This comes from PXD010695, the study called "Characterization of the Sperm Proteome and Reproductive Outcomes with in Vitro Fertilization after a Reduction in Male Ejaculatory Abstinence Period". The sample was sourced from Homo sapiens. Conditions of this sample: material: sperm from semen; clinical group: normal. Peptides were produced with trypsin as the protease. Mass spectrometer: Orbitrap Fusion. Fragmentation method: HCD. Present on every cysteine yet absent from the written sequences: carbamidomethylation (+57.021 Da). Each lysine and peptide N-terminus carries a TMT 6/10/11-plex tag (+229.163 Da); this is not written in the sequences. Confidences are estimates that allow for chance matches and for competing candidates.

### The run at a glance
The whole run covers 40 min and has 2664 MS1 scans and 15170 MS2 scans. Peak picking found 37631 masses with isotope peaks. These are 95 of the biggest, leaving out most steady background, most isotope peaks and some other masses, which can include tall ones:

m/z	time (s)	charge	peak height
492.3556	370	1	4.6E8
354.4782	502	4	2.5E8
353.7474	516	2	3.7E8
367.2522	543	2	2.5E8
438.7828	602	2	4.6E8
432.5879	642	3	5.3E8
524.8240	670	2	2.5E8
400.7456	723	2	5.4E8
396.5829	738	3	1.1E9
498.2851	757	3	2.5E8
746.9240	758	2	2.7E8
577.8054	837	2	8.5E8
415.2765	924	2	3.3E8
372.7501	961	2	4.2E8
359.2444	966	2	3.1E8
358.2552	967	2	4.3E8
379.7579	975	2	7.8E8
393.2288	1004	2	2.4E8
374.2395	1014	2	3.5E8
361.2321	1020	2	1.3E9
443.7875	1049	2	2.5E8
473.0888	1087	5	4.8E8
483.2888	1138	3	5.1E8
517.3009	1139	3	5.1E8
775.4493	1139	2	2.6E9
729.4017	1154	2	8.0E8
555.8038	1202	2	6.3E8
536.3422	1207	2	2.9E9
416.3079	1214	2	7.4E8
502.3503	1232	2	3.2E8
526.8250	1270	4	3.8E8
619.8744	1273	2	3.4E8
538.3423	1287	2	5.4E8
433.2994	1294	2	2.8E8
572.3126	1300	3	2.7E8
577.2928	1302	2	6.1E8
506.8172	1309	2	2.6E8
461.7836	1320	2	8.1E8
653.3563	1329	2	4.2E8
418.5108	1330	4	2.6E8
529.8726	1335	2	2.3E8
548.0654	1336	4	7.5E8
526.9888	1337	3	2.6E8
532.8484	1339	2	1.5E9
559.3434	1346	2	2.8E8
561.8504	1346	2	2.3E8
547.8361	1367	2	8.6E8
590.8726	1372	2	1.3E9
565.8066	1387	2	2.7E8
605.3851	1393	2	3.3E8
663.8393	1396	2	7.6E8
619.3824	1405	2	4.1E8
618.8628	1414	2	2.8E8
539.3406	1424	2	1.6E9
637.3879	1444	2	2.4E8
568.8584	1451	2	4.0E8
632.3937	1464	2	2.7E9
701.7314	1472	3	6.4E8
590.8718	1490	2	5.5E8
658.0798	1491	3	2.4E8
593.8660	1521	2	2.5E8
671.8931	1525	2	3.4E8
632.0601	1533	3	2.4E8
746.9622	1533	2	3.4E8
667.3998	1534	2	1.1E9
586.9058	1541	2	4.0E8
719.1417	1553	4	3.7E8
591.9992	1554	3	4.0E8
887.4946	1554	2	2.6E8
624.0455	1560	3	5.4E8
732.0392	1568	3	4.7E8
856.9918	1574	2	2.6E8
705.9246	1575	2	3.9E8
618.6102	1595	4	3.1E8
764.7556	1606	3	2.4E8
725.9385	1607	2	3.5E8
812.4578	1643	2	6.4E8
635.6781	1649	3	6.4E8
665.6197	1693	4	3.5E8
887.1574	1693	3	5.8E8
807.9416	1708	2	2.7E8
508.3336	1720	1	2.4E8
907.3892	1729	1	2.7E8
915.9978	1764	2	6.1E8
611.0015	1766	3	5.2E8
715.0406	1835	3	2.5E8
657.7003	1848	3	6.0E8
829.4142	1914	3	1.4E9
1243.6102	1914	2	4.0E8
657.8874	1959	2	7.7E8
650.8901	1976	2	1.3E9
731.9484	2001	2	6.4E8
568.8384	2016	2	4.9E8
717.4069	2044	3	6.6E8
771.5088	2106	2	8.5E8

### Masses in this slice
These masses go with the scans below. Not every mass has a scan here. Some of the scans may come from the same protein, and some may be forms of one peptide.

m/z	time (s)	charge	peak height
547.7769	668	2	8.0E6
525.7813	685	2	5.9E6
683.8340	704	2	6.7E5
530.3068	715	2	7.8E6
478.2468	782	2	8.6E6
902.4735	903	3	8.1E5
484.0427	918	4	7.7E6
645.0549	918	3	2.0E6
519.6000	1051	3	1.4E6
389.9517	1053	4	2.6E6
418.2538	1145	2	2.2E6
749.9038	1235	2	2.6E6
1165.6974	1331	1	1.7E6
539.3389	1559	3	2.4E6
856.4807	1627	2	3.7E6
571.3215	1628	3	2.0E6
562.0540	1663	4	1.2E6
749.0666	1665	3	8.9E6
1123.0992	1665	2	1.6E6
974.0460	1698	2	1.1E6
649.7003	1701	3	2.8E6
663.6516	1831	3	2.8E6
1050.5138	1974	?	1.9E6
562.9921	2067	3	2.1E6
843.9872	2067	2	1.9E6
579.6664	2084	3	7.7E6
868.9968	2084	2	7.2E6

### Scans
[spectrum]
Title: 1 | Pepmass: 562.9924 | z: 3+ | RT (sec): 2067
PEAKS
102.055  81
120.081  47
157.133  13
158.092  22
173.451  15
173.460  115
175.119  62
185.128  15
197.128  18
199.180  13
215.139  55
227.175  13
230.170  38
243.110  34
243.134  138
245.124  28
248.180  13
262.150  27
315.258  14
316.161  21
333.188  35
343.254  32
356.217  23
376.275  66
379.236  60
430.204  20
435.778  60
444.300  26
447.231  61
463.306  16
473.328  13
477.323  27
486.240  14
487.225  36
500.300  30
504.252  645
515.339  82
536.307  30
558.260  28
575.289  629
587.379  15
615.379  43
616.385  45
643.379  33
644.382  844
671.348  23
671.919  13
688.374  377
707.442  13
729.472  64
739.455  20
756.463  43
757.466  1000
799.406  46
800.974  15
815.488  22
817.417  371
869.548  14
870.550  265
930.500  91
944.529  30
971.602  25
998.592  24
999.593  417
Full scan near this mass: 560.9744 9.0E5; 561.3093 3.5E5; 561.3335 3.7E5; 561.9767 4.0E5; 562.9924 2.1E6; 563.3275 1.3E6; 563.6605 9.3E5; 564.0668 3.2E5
Assignment: LTAEILELAGNASR (firm, 99%)
Ion assignments:
ion	m/z
y1	175.119
y2	262.150
y3	333.188
y4	447.231
y5	504.252
y6	575.289
y7	688.374
y8	817.417
y9	930.500
b1	343.254
b2	444.300
b3	515.339
b4	644.382
b5	757.466
b6	870.550
b7	999.593
y1-NH3	158.092
y2-NH3	245.124
y3-NH3	316.161
y4-NH3	430.204
y5-H2O	486.240
y5-NH3	487.225
y6-NH3	558.260
y7-NH3	671.348
y8-H2O	799.406
b5-H2O	739.455
a1	315.258
a4	616.385
a5	729.472
a7	971.602
int. LA-CO	157.133
int. LA	185.128
int. IL-CO	199.180
int. EI-CO	215.139
int. IL	227.175
int. AGN	243.110
int. EI	243.134
int. EIL	356.217
imm E	102.055
tag ion	230.170

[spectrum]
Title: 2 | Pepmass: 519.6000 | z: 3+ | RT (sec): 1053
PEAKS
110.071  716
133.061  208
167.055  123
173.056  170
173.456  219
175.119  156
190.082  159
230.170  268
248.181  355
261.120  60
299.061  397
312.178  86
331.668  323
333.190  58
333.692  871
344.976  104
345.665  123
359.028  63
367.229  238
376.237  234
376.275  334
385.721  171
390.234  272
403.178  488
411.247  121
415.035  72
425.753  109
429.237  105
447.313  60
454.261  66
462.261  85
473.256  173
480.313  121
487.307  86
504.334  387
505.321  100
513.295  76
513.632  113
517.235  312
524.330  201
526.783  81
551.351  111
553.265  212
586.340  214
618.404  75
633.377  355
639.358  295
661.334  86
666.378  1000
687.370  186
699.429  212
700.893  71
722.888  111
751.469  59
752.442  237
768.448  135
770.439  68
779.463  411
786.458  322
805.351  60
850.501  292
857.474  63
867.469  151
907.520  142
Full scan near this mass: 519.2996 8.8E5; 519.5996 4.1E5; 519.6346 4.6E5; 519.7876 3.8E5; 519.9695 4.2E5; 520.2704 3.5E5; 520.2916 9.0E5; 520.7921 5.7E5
Assignment: YCHDLDIVHR (firm, 99%)
Ion assignments:
ion	m/z
y1	175.119
y2	312.178
y3	411.247
y4	524.330
y5	639.358
y6	752.442
y7	867.469
b2	553.265
b3++	345.665
b4	805.351
b4++	403.178
b6++	517.235
imm H	110.071
tag ion	230.170

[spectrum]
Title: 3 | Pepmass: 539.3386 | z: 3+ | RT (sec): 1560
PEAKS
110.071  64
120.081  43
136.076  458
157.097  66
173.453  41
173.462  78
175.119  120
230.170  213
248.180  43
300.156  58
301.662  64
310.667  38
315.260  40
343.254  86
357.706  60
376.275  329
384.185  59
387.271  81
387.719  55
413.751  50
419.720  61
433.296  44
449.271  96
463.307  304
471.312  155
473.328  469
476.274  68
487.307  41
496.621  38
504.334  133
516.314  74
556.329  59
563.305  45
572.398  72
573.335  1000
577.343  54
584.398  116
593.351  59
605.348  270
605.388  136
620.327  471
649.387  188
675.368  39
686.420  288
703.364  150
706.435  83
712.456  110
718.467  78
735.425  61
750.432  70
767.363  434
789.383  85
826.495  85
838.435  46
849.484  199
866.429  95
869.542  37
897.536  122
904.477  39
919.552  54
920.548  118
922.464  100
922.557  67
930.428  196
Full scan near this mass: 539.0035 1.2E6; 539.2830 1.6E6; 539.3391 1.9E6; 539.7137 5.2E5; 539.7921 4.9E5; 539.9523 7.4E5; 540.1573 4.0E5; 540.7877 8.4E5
Assignment: LQLQNALTQK as its M+1 isotope (firm, 99%)
Ion assignments:
ion	m/z
y1	376.275
y2	504.334
y3	605.388
y4	718.467
b1	343.254
b2	471.312
b3	584.398
b4	712.456
b5	826.495
b6	897.536
y2-NH3	487.307
a1	315.260
a6	869.542
tag ion	230.170

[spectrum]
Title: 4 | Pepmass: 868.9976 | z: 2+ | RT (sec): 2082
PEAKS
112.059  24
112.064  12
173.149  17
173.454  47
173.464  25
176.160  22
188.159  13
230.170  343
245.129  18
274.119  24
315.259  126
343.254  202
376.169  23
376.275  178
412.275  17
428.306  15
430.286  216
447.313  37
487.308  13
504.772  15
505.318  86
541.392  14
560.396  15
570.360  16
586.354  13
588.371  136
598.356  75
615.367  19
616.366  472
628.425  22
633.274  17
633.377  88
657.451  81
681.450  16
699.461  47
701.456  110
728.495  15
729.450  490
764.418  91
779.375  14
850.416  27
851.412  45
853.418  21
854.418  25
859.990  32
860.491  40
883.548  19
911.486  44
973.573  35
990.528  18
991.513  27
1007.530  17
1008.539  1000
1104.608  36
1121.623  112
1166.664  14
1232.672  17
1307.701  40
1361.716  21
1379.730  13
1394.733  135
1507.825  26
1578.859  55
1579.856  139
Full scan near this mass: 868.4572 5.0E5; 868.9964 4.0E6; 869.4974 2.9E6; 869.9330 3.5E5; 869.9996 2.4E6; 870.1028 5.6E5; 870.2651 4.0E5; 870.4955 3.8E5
Assignment: ISWIPFMQEK (firm, 99%)
Ion assignments:
ion	m/z
y1	376.275
y2	505.318
y3	633.377
y4	764.418
y5	911.486
y6	1008.539
y6++	504.772
y7	1121.623
y8	1307.701
y9	1394.733
b1	343.254
b2	430.286
b3	616.366
b4	729.450
b6	973.573
b7	1104.608
b8	1232.672
b9	1361.716
y2-H2O	487.308
y3-H2O	615.367
y6-H2O	990.528
y6-NH3	991.513
b2-H2O	412.275
b3-H2O	598.356
a1	315.259
a3	588.371
a4	701.456
prec-H2O++	859.990
int. PF	245.129
int. SW	274.119
int. PFM	376.169
int. PFMQE	633.274
tag ion	230.170
prec-H2O++ iso1	860.491

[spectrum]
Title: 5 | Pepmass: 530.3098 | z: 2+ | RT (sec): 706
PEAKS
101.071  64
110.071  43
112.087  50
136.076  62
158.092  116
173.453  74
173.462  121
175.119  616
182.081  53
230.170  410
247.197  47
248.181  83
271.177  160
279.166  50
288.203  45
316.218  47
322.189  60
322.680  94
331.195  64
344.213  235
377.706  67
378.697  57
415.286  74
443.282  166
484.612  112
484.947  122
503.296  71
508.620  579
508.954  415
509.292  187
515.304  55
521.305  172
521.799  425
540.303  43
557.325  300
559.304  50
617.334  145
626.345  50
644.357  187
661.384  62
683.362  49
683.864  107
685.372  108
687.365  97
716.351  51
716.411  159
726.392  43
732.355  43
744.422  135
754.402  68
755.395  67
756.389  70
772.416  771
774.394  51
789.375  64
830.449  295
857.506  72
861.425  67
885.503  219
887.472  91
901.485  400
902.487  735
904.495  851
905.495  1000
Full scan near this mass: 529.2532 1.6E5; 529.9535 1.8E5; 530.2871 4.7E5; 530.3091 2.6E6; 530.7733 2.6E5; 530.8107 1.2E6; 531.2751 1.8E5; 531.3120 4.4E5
Assignment: NVNSQIR (firm, 99%)
Ion assignments:
ion	m/z
y1	175.119
y2	288.203
y4	503.296
y5	617.334
y6	716.411
b1	344.213
b2	443.282
b3	557.325
b4	644.357
b5	772.416
b6	885.503
y1-NH3	158.092
y2-NH3	271.177
b3-NH3	540.303
b4-H2O	626.345
b5-H2O	754.402
b5-NH3	755.395
a1	316.218
a2	415.286
a5	744.422
a6	857.506
prec-H2O++	521.305
prec-NH3++	521.799
imm Q	101.071
imm R-NH3	112.087
tag ion	230.170

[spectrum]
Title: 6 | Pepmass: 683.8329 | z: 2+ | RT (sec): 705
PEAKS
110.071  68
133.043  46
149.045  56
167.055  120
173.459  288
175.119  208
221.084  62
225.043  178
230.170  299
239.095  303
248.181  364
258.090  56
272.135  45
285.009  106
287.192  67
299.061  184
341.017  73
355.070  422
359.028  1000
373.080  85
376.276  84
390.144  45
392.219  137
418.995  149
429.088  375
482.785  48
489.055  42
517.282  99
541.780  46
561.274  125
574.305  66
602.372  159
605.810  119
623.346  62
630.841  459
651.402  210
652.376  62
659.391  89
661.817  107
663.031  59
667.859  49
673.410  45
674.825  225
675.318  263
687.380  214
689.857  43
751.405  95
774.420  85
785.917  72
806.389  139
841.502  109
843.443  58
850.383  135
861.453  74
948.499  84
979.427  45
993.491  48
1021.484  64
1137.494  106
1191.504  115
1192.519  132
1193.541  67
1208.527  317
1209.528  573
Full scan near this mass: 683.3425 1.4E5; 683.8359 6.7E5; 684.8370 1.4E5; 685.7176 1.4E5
Assignment: GTEGLSSCGNR (firm, 99%)
Ion assignments:
ion	m/z
y1	175.119
y8	850.383
y9	979.427
b1	287.192
b3	517.282
b4	574.305
b6	774.420
b7	861.453
b8	1021.484
y2-NH3	272.135
b7-H2O	843.443
a8	993.491
prec-H2O++	674.825
prec-NH3++	675.318
imm C(cam)	133.043
tag ion	230.170

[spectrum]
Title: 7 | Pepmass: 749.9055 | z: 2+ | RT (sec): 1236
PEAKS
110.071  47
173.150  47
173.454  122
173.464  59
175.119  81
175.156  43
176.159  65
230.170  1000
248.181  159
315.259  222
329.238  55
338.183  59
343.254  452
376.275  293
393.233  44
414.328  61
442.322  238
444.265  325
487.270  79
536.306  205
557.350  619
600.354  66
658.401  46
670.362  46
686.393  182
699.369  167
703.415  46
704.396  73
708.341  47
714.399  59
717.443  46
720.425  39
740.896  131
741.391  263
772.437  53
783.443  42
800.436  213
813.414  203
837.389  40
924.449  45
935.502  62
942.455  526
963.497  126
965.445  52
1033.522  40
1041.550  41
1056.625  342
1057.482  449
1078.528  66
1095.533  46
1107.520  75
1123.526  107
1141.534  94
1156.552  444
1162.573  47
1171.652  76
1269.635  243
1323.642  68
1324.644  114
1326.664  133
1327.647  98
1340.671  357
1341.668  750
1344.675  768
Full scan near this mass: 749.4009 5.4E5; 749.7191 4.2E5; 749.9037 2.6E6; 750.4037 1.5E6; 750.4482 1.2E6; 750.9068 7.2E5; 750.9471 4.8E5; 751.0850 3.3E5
Assignment: LVDENYCK (firm, 99%)
Ion assignments:
ion	m/z
y1	376.275
y2	536.306
y3	699.369
y4	813.414
y5	942.455
y6	1057.482
y7	1156.552
b1	343.254
b2	442.322
b3	557.350
b4	686.393
b5	800.436
b6	963.497
b7	1123.526
y5-H2O	924.449
a1	315.259
a2	414.328
a4	658.401
a5	772.437
a6	935.502
a7	1095.533
prec-H2O++	740.896
prec-NH3++	741.391
tag ion	230.170

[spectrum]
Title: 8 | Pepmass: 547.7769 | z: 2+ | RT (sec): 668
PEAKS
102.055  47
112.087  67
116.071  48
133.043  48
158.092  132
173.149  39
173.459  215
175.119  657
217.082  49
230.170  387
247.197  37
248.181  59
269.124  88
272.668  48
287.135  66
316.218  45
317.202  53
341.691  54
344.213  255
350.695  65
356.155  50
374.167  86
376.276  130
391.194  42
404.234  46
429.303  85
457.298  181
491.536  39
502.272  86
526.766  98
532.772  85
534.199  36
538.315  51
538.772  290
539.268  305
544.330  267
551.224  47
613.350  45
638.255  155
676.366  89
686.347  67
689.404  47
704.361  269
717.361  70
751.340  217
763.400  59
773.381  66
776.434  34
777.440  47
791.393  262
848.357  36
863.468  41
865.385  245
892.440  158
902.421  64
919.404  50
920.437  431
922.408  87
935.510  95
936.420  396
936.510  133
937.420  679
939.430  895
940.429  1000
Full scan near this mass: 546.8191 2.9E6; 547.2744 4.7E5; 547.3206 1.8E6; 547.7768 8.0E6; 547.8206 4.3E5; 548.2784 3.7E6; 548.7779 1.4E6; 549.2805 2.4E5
Assignment: NLSCSER (firm, 99%)
Ion assignments:
ion	m/z
y1	175.119
y3	391.194
y4	551.224
y5	638.255
y6	751.340
b1	344.213
b2	457.298
b3	544.330
b4	704.361
b5	791.393
b6	920.437
y1-NH3	158.092
y2-NH3	287.135
y3-NH3	374.167
y4-NH3	534.199
b4-H2O	686.347
b5-H2O	773.381
b6-H2O	902.421
a1	316.218
a2	429.303
a4	676.366
a5	763.400
a6	892.440
prec-H2O++	538.772
prec-NH3++	539.268
imm E	102.055
imm R-NH3	112.087
imm C(cam)	133.043
tag ion	230.170

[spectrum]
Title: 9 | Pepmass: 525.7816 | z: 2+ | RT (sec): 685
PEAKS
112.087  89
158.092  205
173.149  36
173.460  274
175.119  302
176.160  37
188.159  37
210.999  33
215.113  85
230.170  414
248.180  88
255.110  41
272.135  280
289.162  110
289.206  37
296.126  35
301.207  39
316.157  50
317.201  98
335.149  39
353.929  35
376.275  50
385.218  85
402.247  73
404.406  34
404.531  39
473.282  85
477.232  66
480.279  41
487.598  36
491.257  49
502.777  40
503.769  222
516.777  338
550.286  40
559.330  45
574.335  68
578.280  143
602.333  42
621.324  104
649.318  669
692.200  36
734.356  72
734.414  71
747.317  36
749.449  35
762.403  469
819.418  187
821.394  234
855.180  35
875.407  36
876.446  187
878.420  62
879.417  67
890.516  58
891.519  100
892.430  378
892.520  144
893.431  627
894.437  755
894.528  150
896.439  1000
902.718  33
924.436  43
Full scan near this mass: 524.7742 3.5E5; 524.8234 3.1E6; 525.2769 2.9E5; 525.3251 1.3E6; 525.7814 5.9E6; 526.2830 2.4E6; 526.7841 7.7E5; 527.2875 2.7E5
Assignment: SCTAIGGR (firm, 99%)
Ion assignments:
ion	m/z
y1	175.119
y3	289.162
y4	402.247
y5	473.282
y6	574.335
y7	734.356
b1	317.201
b2	477.232
b3	578.280
b4	649.318
b5	762.403
b6	819.418
b7	876.446
y1-NH3	158.092
y2-NH3	215.113
y3-NH3	272.135
y4-NH3	385.218
a1	289.206
a3	550.286
a4	621.324
prec-H2O++	516.777
imm R-NH3	112.087
tag ion	230.170

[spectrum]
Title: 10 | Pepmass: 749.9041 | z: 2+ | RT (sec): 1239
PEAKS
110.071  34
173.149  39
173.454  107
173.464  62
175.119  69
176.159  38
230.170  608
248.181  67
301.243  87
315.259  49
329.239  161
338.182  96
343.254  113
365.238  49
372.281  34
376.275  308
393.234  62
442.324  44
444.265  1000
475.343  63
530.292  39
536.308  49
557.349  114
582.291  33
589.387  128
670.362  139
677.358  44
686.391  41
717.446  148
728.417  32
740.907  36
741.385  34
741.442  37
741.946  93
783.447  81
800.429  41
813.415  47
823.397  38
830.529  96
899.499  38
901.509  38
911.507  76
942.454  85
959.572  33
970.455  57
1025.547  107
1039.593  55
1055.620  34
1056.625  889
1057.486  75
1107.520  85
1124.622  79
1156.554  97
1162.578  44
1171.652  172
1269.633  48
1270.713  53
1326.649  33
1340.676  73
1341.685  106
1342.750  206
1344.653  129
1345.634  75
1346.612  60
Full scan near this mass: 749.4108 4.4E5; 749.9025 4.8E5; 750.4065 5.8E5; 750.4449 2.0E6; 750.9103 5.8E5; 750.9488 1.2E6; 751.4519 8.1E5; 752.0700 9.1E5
Same precursor as scan 7 and at about the same time. Shared peaks include scan 7's b4, b5, y1, y2, y4, y5, y6 and y7.
Assignment: LVDENYCK (firm, 99%)
Ion assignments:
ion	m/z
y1	376.275
y2	536.308
y4	813.415
y5	942.454
y6	1057.486
y7	1156.554
b1	343.254
b2	442.324
b3	557.349
b4	686.391
b5	800.429
a1	315.259
prec-H2O++	740.907
prec-NH3++	741.385
tag ion	230.170

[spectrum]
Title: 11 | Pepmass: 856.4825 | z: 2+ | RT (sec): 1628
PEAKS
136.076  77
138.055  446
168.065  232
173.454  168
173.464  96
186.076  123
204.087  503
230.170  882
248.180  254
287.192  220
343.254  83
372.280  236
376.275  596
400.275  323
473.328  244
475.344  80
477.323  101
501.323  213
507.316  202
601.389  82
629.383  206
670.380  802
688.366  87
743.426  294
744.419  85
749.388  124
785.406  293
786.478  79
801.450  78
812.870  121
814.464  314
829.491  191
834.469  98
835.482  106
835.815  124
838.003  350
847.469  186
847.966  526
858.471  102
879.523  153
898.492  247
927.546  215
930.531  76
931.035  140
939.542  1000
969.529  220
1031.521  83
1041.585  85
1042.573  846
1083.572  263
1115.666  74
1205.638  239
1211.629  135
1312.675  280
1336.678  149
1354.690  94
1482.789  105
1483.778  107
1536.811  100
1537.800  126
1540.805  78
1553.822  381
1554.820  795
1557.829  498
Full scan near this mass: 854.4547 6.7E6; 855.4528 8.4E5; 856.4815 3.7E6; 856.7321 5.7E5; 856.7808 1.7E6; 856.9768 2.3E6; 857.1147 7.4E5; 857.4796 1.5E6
Assignment: GITQNALDYMK (good, 90%)
Ion assignments:
ion	m/z
y1	376.275
y2	507.316
y3	670.380
y4	785.406
y5	898.492
y6	969.529
y7	1083.572
y8	1211.629
y9	1312.675
b1	287.192
b2	400.275
b3	501.323
b4	629.383
b5	743.426
b6	814.464
b7	927.546
b8	1042.573
b9	1205.638
b10	1336.678
a2	372.280
a3	473.328
a4	601.389
prec-H2O++	847.469
prec-NH3++	847.966
imm Y	136.076
tag ion	230.170

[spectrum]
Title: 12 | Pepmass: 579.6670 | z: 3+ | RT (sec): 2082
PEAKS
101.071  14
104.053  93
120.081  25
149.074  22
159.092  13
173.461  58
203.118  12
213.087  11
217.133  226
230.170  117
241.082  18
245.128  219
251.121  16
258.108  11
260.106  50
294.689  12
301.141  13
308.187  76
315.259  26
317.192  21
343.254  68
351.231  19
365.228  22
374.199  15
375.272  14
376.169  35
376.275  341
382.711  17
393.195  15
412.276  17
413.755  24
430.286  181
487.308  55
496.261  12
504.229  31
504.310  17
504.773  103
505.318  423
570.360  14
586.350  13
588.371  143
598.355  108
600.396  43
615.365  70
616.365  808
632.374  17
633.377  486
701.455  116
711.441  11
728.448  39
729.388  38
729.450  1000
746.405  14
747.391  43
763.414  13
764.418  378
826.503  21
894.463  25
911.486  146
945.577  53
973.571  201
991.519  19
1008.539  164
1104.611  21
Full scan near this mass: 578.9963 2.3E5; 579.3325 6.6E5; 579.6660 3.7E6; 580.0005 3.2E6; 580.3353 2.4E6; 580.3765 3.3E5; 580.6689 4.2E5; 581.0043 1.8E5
The same neutral mass as scan 4, in a different charge state and at about the same time. Shared peaks include scan 4's b7, y1, y2, y3, y4, y5, y6 and y6++.
Assignment: ISWIPFMQEK (firm, 99%)
Ion assignments:
ion	m/z
y1	376.275
y2	505.318
y3	633.377
y3++	317.192
y4	764.418
y4++	382.711
y5	911.486
y6	1008.539
y6++	504.773
b1	343.254
b2	430.286
b3	616.365
b4	729.450
b5	826.503
b6	973.571
b7	1104.611
y2-H2O	487.308
y3-H2O	615.365
y3-H2O++	308.187
y4-H2O	746.405
y4-NH3	747.391
y4-NH3++	374.199
y5-NH3	894.463
y6-NH3	991.519
y6-NH3++	496.261
b2-H2O	412.276
b3-H2O	598.355
b4-H2O	711.441
a1	315.259
a3	588.371
a4	701.455
a6	945.577
int. PF-CO	217.133
int. PF	245.128
int. QE	258.108
int. MQ	260.106
int. PFM	376.169
int. PFMQ	504.229
imm Q	101.071
imm M	104.053
imm F	120.081
imm W	159.092
tag ion	230.170

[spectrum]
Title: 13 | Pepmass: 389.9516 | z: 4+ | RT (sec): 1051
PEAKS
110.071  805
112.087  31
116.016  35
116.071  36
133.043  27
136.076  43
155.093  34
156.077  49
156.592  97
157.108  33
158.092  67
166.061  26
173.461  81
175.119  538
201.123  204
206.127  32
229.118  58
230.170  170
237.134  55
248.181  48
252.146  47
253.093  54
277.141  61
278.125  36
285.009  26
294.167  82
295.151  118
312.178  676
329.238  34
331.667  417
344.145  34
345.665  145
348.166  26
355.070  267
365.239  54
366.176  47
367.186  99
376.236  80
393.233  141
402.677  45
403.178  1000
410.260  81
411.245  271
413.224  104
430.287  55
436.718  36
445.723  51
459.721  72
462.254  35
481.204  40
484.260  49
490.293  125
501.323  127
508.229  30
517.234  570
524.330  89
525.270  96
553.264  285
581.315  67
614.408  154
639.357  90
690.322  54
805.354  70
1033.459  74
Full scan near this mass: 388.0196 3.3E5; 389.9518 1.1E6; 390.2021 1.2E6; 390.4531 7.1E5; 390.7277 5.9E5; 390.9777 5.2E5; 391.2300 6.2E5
Same neutral mass as scan 2, at another charge and at about the same time. Shared peaks include scan 2's b4, b4++, b6++, y1, y2, y3, y4 and y5.
Assignment: YCHDLDIVHR (firm, 99%)
Ion assignments:
ion	m/z
y1	175.119
y2	312.178
y2++	156.592
y3	411.245
y3++	206.127
y4	524.330
y5	639.357
b1	393.233
b2	553.264
b3	690.322
b3++	345.665
b4	805.354
b4++	403.178
b5++	459.721
b6	1033.459
b6++	517.234
y1-H2O	157.108
y1-NH3	158.092
y2-H2O	294.167
y2-NH3	295.151
b6-H2O++	508.229
a1	365.239
a2	525.270
int. DL-CO	201.123
int. DL	229.118
int. VH	237.134
int. HD	253.093
int. DLD	344.145
int. HDL	366.176
int. HDLD	481.204
imm H	110.071
imm R-NH3	112.087
imm C(cam)	133.043
imm Y	136.076
tag ion	230.170
Likely also present: VTAIHIDPATHR (4+), giving y3 413.224, b2 430.287, y4 484.260, b3 501.323, y5 581.315, b4 614.408

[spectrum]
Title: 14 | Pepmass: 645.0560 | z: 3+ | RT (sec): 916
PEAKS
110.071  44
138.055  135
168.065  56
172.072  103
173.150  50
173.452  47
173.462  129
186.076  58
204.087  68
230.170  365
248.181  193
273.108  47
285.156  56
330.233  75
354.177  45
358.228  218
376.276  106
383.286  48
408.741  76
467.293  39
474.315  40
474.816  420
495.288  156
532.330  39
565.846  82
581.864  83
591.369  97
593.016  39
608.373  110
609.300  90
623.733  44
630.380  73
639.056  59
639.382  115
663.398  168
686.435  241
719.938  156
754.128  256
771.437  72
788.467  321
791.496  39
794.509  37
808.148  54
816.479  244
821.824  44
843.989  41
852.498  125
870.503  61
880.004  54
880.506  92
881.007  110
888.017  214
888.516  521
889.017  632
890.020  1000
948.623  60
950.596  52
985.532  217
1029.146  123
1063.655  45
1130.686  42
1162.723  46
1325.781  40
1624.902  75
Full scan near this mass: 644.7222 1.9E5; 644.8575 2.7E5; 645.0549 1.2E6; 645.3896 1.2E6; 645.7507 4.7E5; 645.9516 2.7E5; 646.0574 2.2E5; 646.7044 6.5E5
Assignment: QHLYVDKNTK (firm, 99%)
Ion assignments:
ion	m/z
y1	376.276
y3	591.369
y4	948.623
y4++	474.816
y5	1063.655
y5++	532.330
y6	1162.723
y6++	581.864
y7	1325.781
y7++	663.398
y8++	719.938
y9++	788.467
b1	358.228
b2	495.288
b3	608.373
b4	771.437
b5	870.503
b6	985.532
b5-H2O	852.498
a1	330.233
a2	467.293
prec-H2O+++	639.056
prec-NH3+++	639.382
imm H	110.071
tag ion	230.170

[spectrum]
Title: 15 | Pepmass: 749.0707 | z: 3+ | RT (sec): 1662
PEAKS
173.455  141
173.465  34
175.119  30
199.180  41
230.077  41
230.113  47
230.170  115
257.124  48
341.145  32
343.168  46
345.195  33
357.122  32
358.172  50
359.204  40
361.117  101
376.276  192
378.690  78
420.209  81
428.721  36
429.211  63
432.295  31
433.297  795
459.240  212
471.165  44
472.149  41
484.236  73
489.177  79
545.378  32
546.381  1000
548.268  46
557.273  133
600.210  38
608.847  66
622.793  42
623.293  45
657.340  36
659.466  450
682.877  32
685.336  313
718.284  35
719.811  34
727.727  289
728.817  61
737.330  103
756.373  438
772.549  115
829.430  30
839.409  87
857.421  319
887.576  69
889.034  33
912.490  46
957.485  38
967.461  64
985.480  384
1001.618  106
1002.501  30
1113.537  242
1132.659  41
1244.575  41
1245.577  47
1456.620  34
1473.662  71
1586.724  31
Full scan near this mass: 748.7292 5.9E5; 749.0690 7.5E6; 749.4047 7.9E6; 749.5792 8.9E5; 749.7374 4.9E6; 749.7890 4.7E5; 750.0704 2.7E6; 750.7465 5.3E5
Assignment: DNPEATQQMNDLIIGK (firm, 99%)
Ion assignments:
ion	m/z
y1	376.276
y2	433.297
y3	546.381
y4	659.466
y5	772.549
y6	887.576
y7	1001.618
y8	1132.659
b1	345.195
b2	459.240
b4	685.336
b5	756.373
b6	857.421
b7	985.480
b8	1113.537
b9	1244.575
b12	1586.724
b6-H2O	839.409
b7-H2O	967.461
b11-NH3	1456.620
a4	657.340
a6	829.430
a7	957.485
int. ND	230.077
int. TQ	230.113
int. QQ	257.124
int. NPE	341.145
int. TQQ	358.172
int. MND	361.117
int. ATQQ	429.211
int. QMND	489.177
tag ion	230.170
b9 iso1	1245.577

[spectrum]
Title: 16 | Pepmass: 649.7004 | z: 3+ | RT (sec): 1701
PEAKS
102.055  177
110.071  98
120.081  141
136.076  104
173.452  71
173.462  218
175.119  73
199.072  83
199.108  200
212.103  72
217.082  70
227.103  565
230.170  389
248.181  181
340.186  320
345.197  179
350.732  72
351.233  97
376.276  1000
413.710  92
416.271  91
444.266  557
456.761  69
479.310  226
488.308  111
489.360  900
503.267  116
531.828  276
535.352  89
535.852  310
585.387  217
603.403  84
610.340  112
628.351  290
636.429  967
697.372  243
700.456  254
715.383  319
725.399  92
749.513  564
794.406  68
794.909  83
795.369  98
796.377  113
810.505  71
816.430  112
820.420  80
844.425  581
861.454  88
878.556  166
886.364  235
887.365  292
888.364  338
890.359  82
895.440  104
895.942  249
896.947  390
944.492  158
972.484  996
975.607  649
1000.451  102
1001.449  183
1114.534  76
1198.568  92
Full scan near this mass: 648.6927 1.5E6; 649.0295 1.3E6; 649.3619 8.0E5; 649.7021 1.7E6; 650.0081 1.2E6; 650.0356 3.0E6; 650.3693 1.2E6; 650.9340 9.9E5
Assignment: DVPSSEQPELFLK (firm, 99%)
Ion assignments:
ion	m/z
y1	376.276
y2	489.360
y3	636.429
y4	749.513
y5	878.556
y6	975.607
y6++	488.308
b1	345.197
b2	444.266
b4	628.351
b5	715.383
b6	844.425
b7	972.484
b9	1198.568
b4-H2O	610.340
b5-H2O	697.372
a2	416.271
a6	816.430
a7	944.492
int. SE-H2O	199.072
int. PE-CO	199.108
int. SE	217.082
int. PE	227.103
int. PEL	340.186
imm E	102.055
imm F	120.081
tag ion	230.170

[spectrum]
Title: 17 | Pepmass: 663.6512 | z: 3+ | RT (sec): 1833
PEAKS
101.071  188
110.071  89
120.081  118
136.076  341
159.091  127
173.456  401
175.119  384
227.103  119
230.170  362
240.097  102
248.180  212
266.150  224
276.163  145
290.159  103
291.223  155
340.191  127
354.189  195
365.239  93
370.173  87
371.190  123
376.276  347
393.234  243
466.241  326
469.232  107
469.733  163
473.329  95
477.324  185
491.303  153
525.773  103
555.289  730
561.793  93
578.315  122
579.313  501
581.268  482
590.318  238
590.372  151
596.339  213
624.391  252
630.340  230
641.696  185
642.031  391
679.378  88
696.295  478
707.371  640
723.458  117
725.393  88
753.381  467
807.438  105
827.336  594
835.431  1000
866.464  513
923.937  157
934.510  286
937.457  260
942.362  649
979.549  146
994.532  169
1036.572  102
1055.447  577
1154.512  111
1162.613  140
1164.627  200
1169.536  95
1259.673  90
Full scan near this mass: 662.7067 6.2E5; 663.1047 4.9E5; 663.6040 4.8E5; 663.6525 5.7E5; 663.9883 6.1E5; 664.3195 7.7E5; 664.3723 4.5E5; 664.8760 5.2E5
Assignment: YWQQVIDMN[+0.9840]DYQR (firm, 99%)
Ion assignments:
ion	m/z
y1	175.119
y3	466.241
y4	581.268
y5	696.295
y6	827.336
y7	942.362
y8	1055.447
y9	1154.512
b1	393.234
b2	579.313
b3	707.371
b4	835.431
b7	1162.613
a1	365.239
a3	679.378
a4	807.438
imm Q	101.071
imm Y	136.076
imm W	159.091
tag ion	230.170

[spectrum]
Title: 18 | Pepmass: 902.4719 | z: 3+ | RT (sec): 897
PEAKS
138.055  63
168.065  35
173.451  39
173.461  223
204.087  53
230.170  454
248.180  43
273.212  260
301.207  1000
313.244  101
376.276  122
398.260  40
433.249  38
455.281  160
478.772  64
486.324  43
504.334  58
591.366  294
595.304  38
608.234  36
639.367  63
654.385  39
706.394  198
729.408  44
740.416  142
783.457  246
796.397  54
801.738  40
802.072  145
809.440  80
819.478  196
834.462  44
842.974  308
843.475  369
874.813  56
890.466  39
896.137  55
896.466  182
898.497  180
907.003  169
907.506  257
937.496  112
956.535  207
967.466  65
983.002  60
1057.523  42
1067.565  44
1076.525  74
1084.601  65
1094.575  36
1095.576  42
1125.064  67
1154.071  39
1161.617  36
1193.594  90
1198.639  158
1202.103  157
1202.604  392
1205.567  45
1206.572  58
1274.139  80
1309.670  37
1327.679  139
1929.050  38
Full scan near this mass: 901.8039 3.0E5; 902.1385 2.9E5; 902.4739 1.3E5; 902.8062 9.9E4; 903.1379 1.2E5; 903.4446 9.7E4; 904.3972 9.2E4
Assignment: no peptide assigned

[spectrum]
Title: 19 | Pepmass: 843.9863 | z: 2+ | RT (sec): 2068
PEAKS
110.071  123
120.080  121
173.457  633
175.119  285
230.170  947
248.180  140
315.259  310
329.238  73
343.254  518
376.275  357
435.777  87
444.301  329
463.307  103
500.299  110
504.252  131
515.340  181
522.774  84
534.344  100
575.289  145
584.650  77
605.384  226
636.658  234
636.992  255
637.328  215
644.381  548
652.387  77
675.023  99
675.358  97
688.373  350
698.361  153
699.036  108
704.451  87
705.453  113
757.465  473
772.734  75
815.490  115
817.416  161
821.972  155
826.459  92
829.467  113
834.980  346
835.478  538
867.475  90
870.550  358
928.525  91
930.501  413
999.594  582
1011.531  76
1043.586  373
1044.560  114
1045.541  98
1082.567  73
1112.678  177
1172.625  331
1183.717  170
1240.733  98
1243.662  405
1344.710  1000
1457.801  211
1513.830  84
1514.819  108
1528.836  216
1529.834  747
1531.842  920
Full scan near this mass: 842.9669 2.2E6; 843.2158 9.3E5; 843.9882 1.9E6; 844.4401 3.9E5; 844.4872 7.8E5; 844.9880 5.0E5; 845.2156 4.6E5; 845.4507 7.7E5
Same neutral mass as scan 1, in a different charge state and at about the same time. Recurring here: scan 1's b6, b7, y1, y5, y6, y7, y8 and y9.
Assignment: LTAEILELAGNASR (firm, 99%)
Ion assignments:
ion	m/z
y1	175.119
y5	504.252
y6	575.289
y7	688.373
y8	817.416
y9	930.501
y10	1043.586
y11	1172.625
y12	1243.662
y13	1344.710
b1	343.254
b2	444.301
b3	515.340
b4	644.381
b5	757.465
b6	870.550
b7	999.594
b8	1112.678
b9	1183.717
b10	1240.733
a1	315.259
prec-H2O++	834.980
tag ion	230.170
prec-H2O++ iso1	835.478

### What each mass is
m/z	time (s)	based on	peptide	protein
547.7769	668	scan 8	NLSCSER	MNS1
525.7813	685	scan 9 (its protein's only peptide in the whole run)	SCTAIGGR	DEFB112 (rests on one peptide)
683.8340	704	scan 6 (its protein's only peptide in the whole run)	GTEGLSSCGNR	AKAP13 (rests on one peptide)
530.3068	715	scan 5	NVNSQIR	MNS1
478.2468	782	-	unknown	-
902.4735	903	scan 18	unknown	-
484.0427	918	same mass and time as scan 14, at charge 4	QHLYVDKNTK	SUCLG1
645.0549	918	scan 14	QHLYVDKNTK	SUCLG1
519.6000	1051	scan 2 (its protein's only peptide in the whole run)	YCHDLDIVHR	TSSK2 (rests on one peptide)
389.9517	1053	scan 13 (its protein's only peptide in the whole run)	YCHDLDIVHR	TSSK2 (rests on one peptide)
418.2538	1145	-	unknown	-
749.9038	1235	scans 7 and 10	LVDENYCK	MNS1
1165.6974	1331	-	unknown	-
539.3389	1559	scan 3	LQLQNALTQK as its M+1 isotope	MNS1
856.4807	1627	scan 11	GITQNALDYMK	UBR4
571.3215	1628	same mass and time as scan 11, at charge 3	GITQNALDYMK	UBR4
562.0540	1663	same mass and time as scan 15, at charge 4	DNPEATQQMNDLIIGK	UBR4
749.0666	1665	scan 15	DNPEATQQMNDLIIGK	UBR4
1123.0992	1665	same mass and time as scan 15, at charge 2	DNPEATQQMNDLIIGK	UBR4
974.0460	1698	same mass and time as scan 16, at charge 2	DVPSSEQPELFLK	PPP2R5E
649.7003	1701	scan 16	DVPSSEQPELFLK	PPP2R5E
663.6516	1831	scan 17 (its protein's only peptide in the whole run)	YWQQVIDMN[+0.9840]DYQR	UGDH (rests on one peptide)
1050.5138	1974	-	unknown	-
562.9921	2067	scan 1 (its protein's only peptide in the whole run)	LTAEILELAGNASR	H2AC1 (rests on one peptide)
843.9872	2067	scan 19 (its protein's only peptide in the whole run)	LTAEILELAGNASR	H2AC1 (rests on one peptide)
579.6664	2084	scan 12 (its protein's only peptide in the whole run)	ISWIPFMQEK	OGA (rests on one peptide)
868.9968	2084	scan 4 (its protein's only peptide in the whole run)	ISWIPFMQEK	OGA (rests on one peptide)

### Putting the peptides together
- Scans 3, 5, 7, 8 and 10: 4 peptides of Meiosis-specific nuclear structural protein 1 (MNS1, Q8NEH6). These scans cover residues 7-13, 17-24, 33-39 and 296-305 of its 495 residues.
- Scans 11 and 15: 2 peptides of E3 ubiquitin-protein ligase UBR4 (UBR4, Q5T4S7). These scans cover residues 3935-3950 and 4686-4696 of its 5183 residues.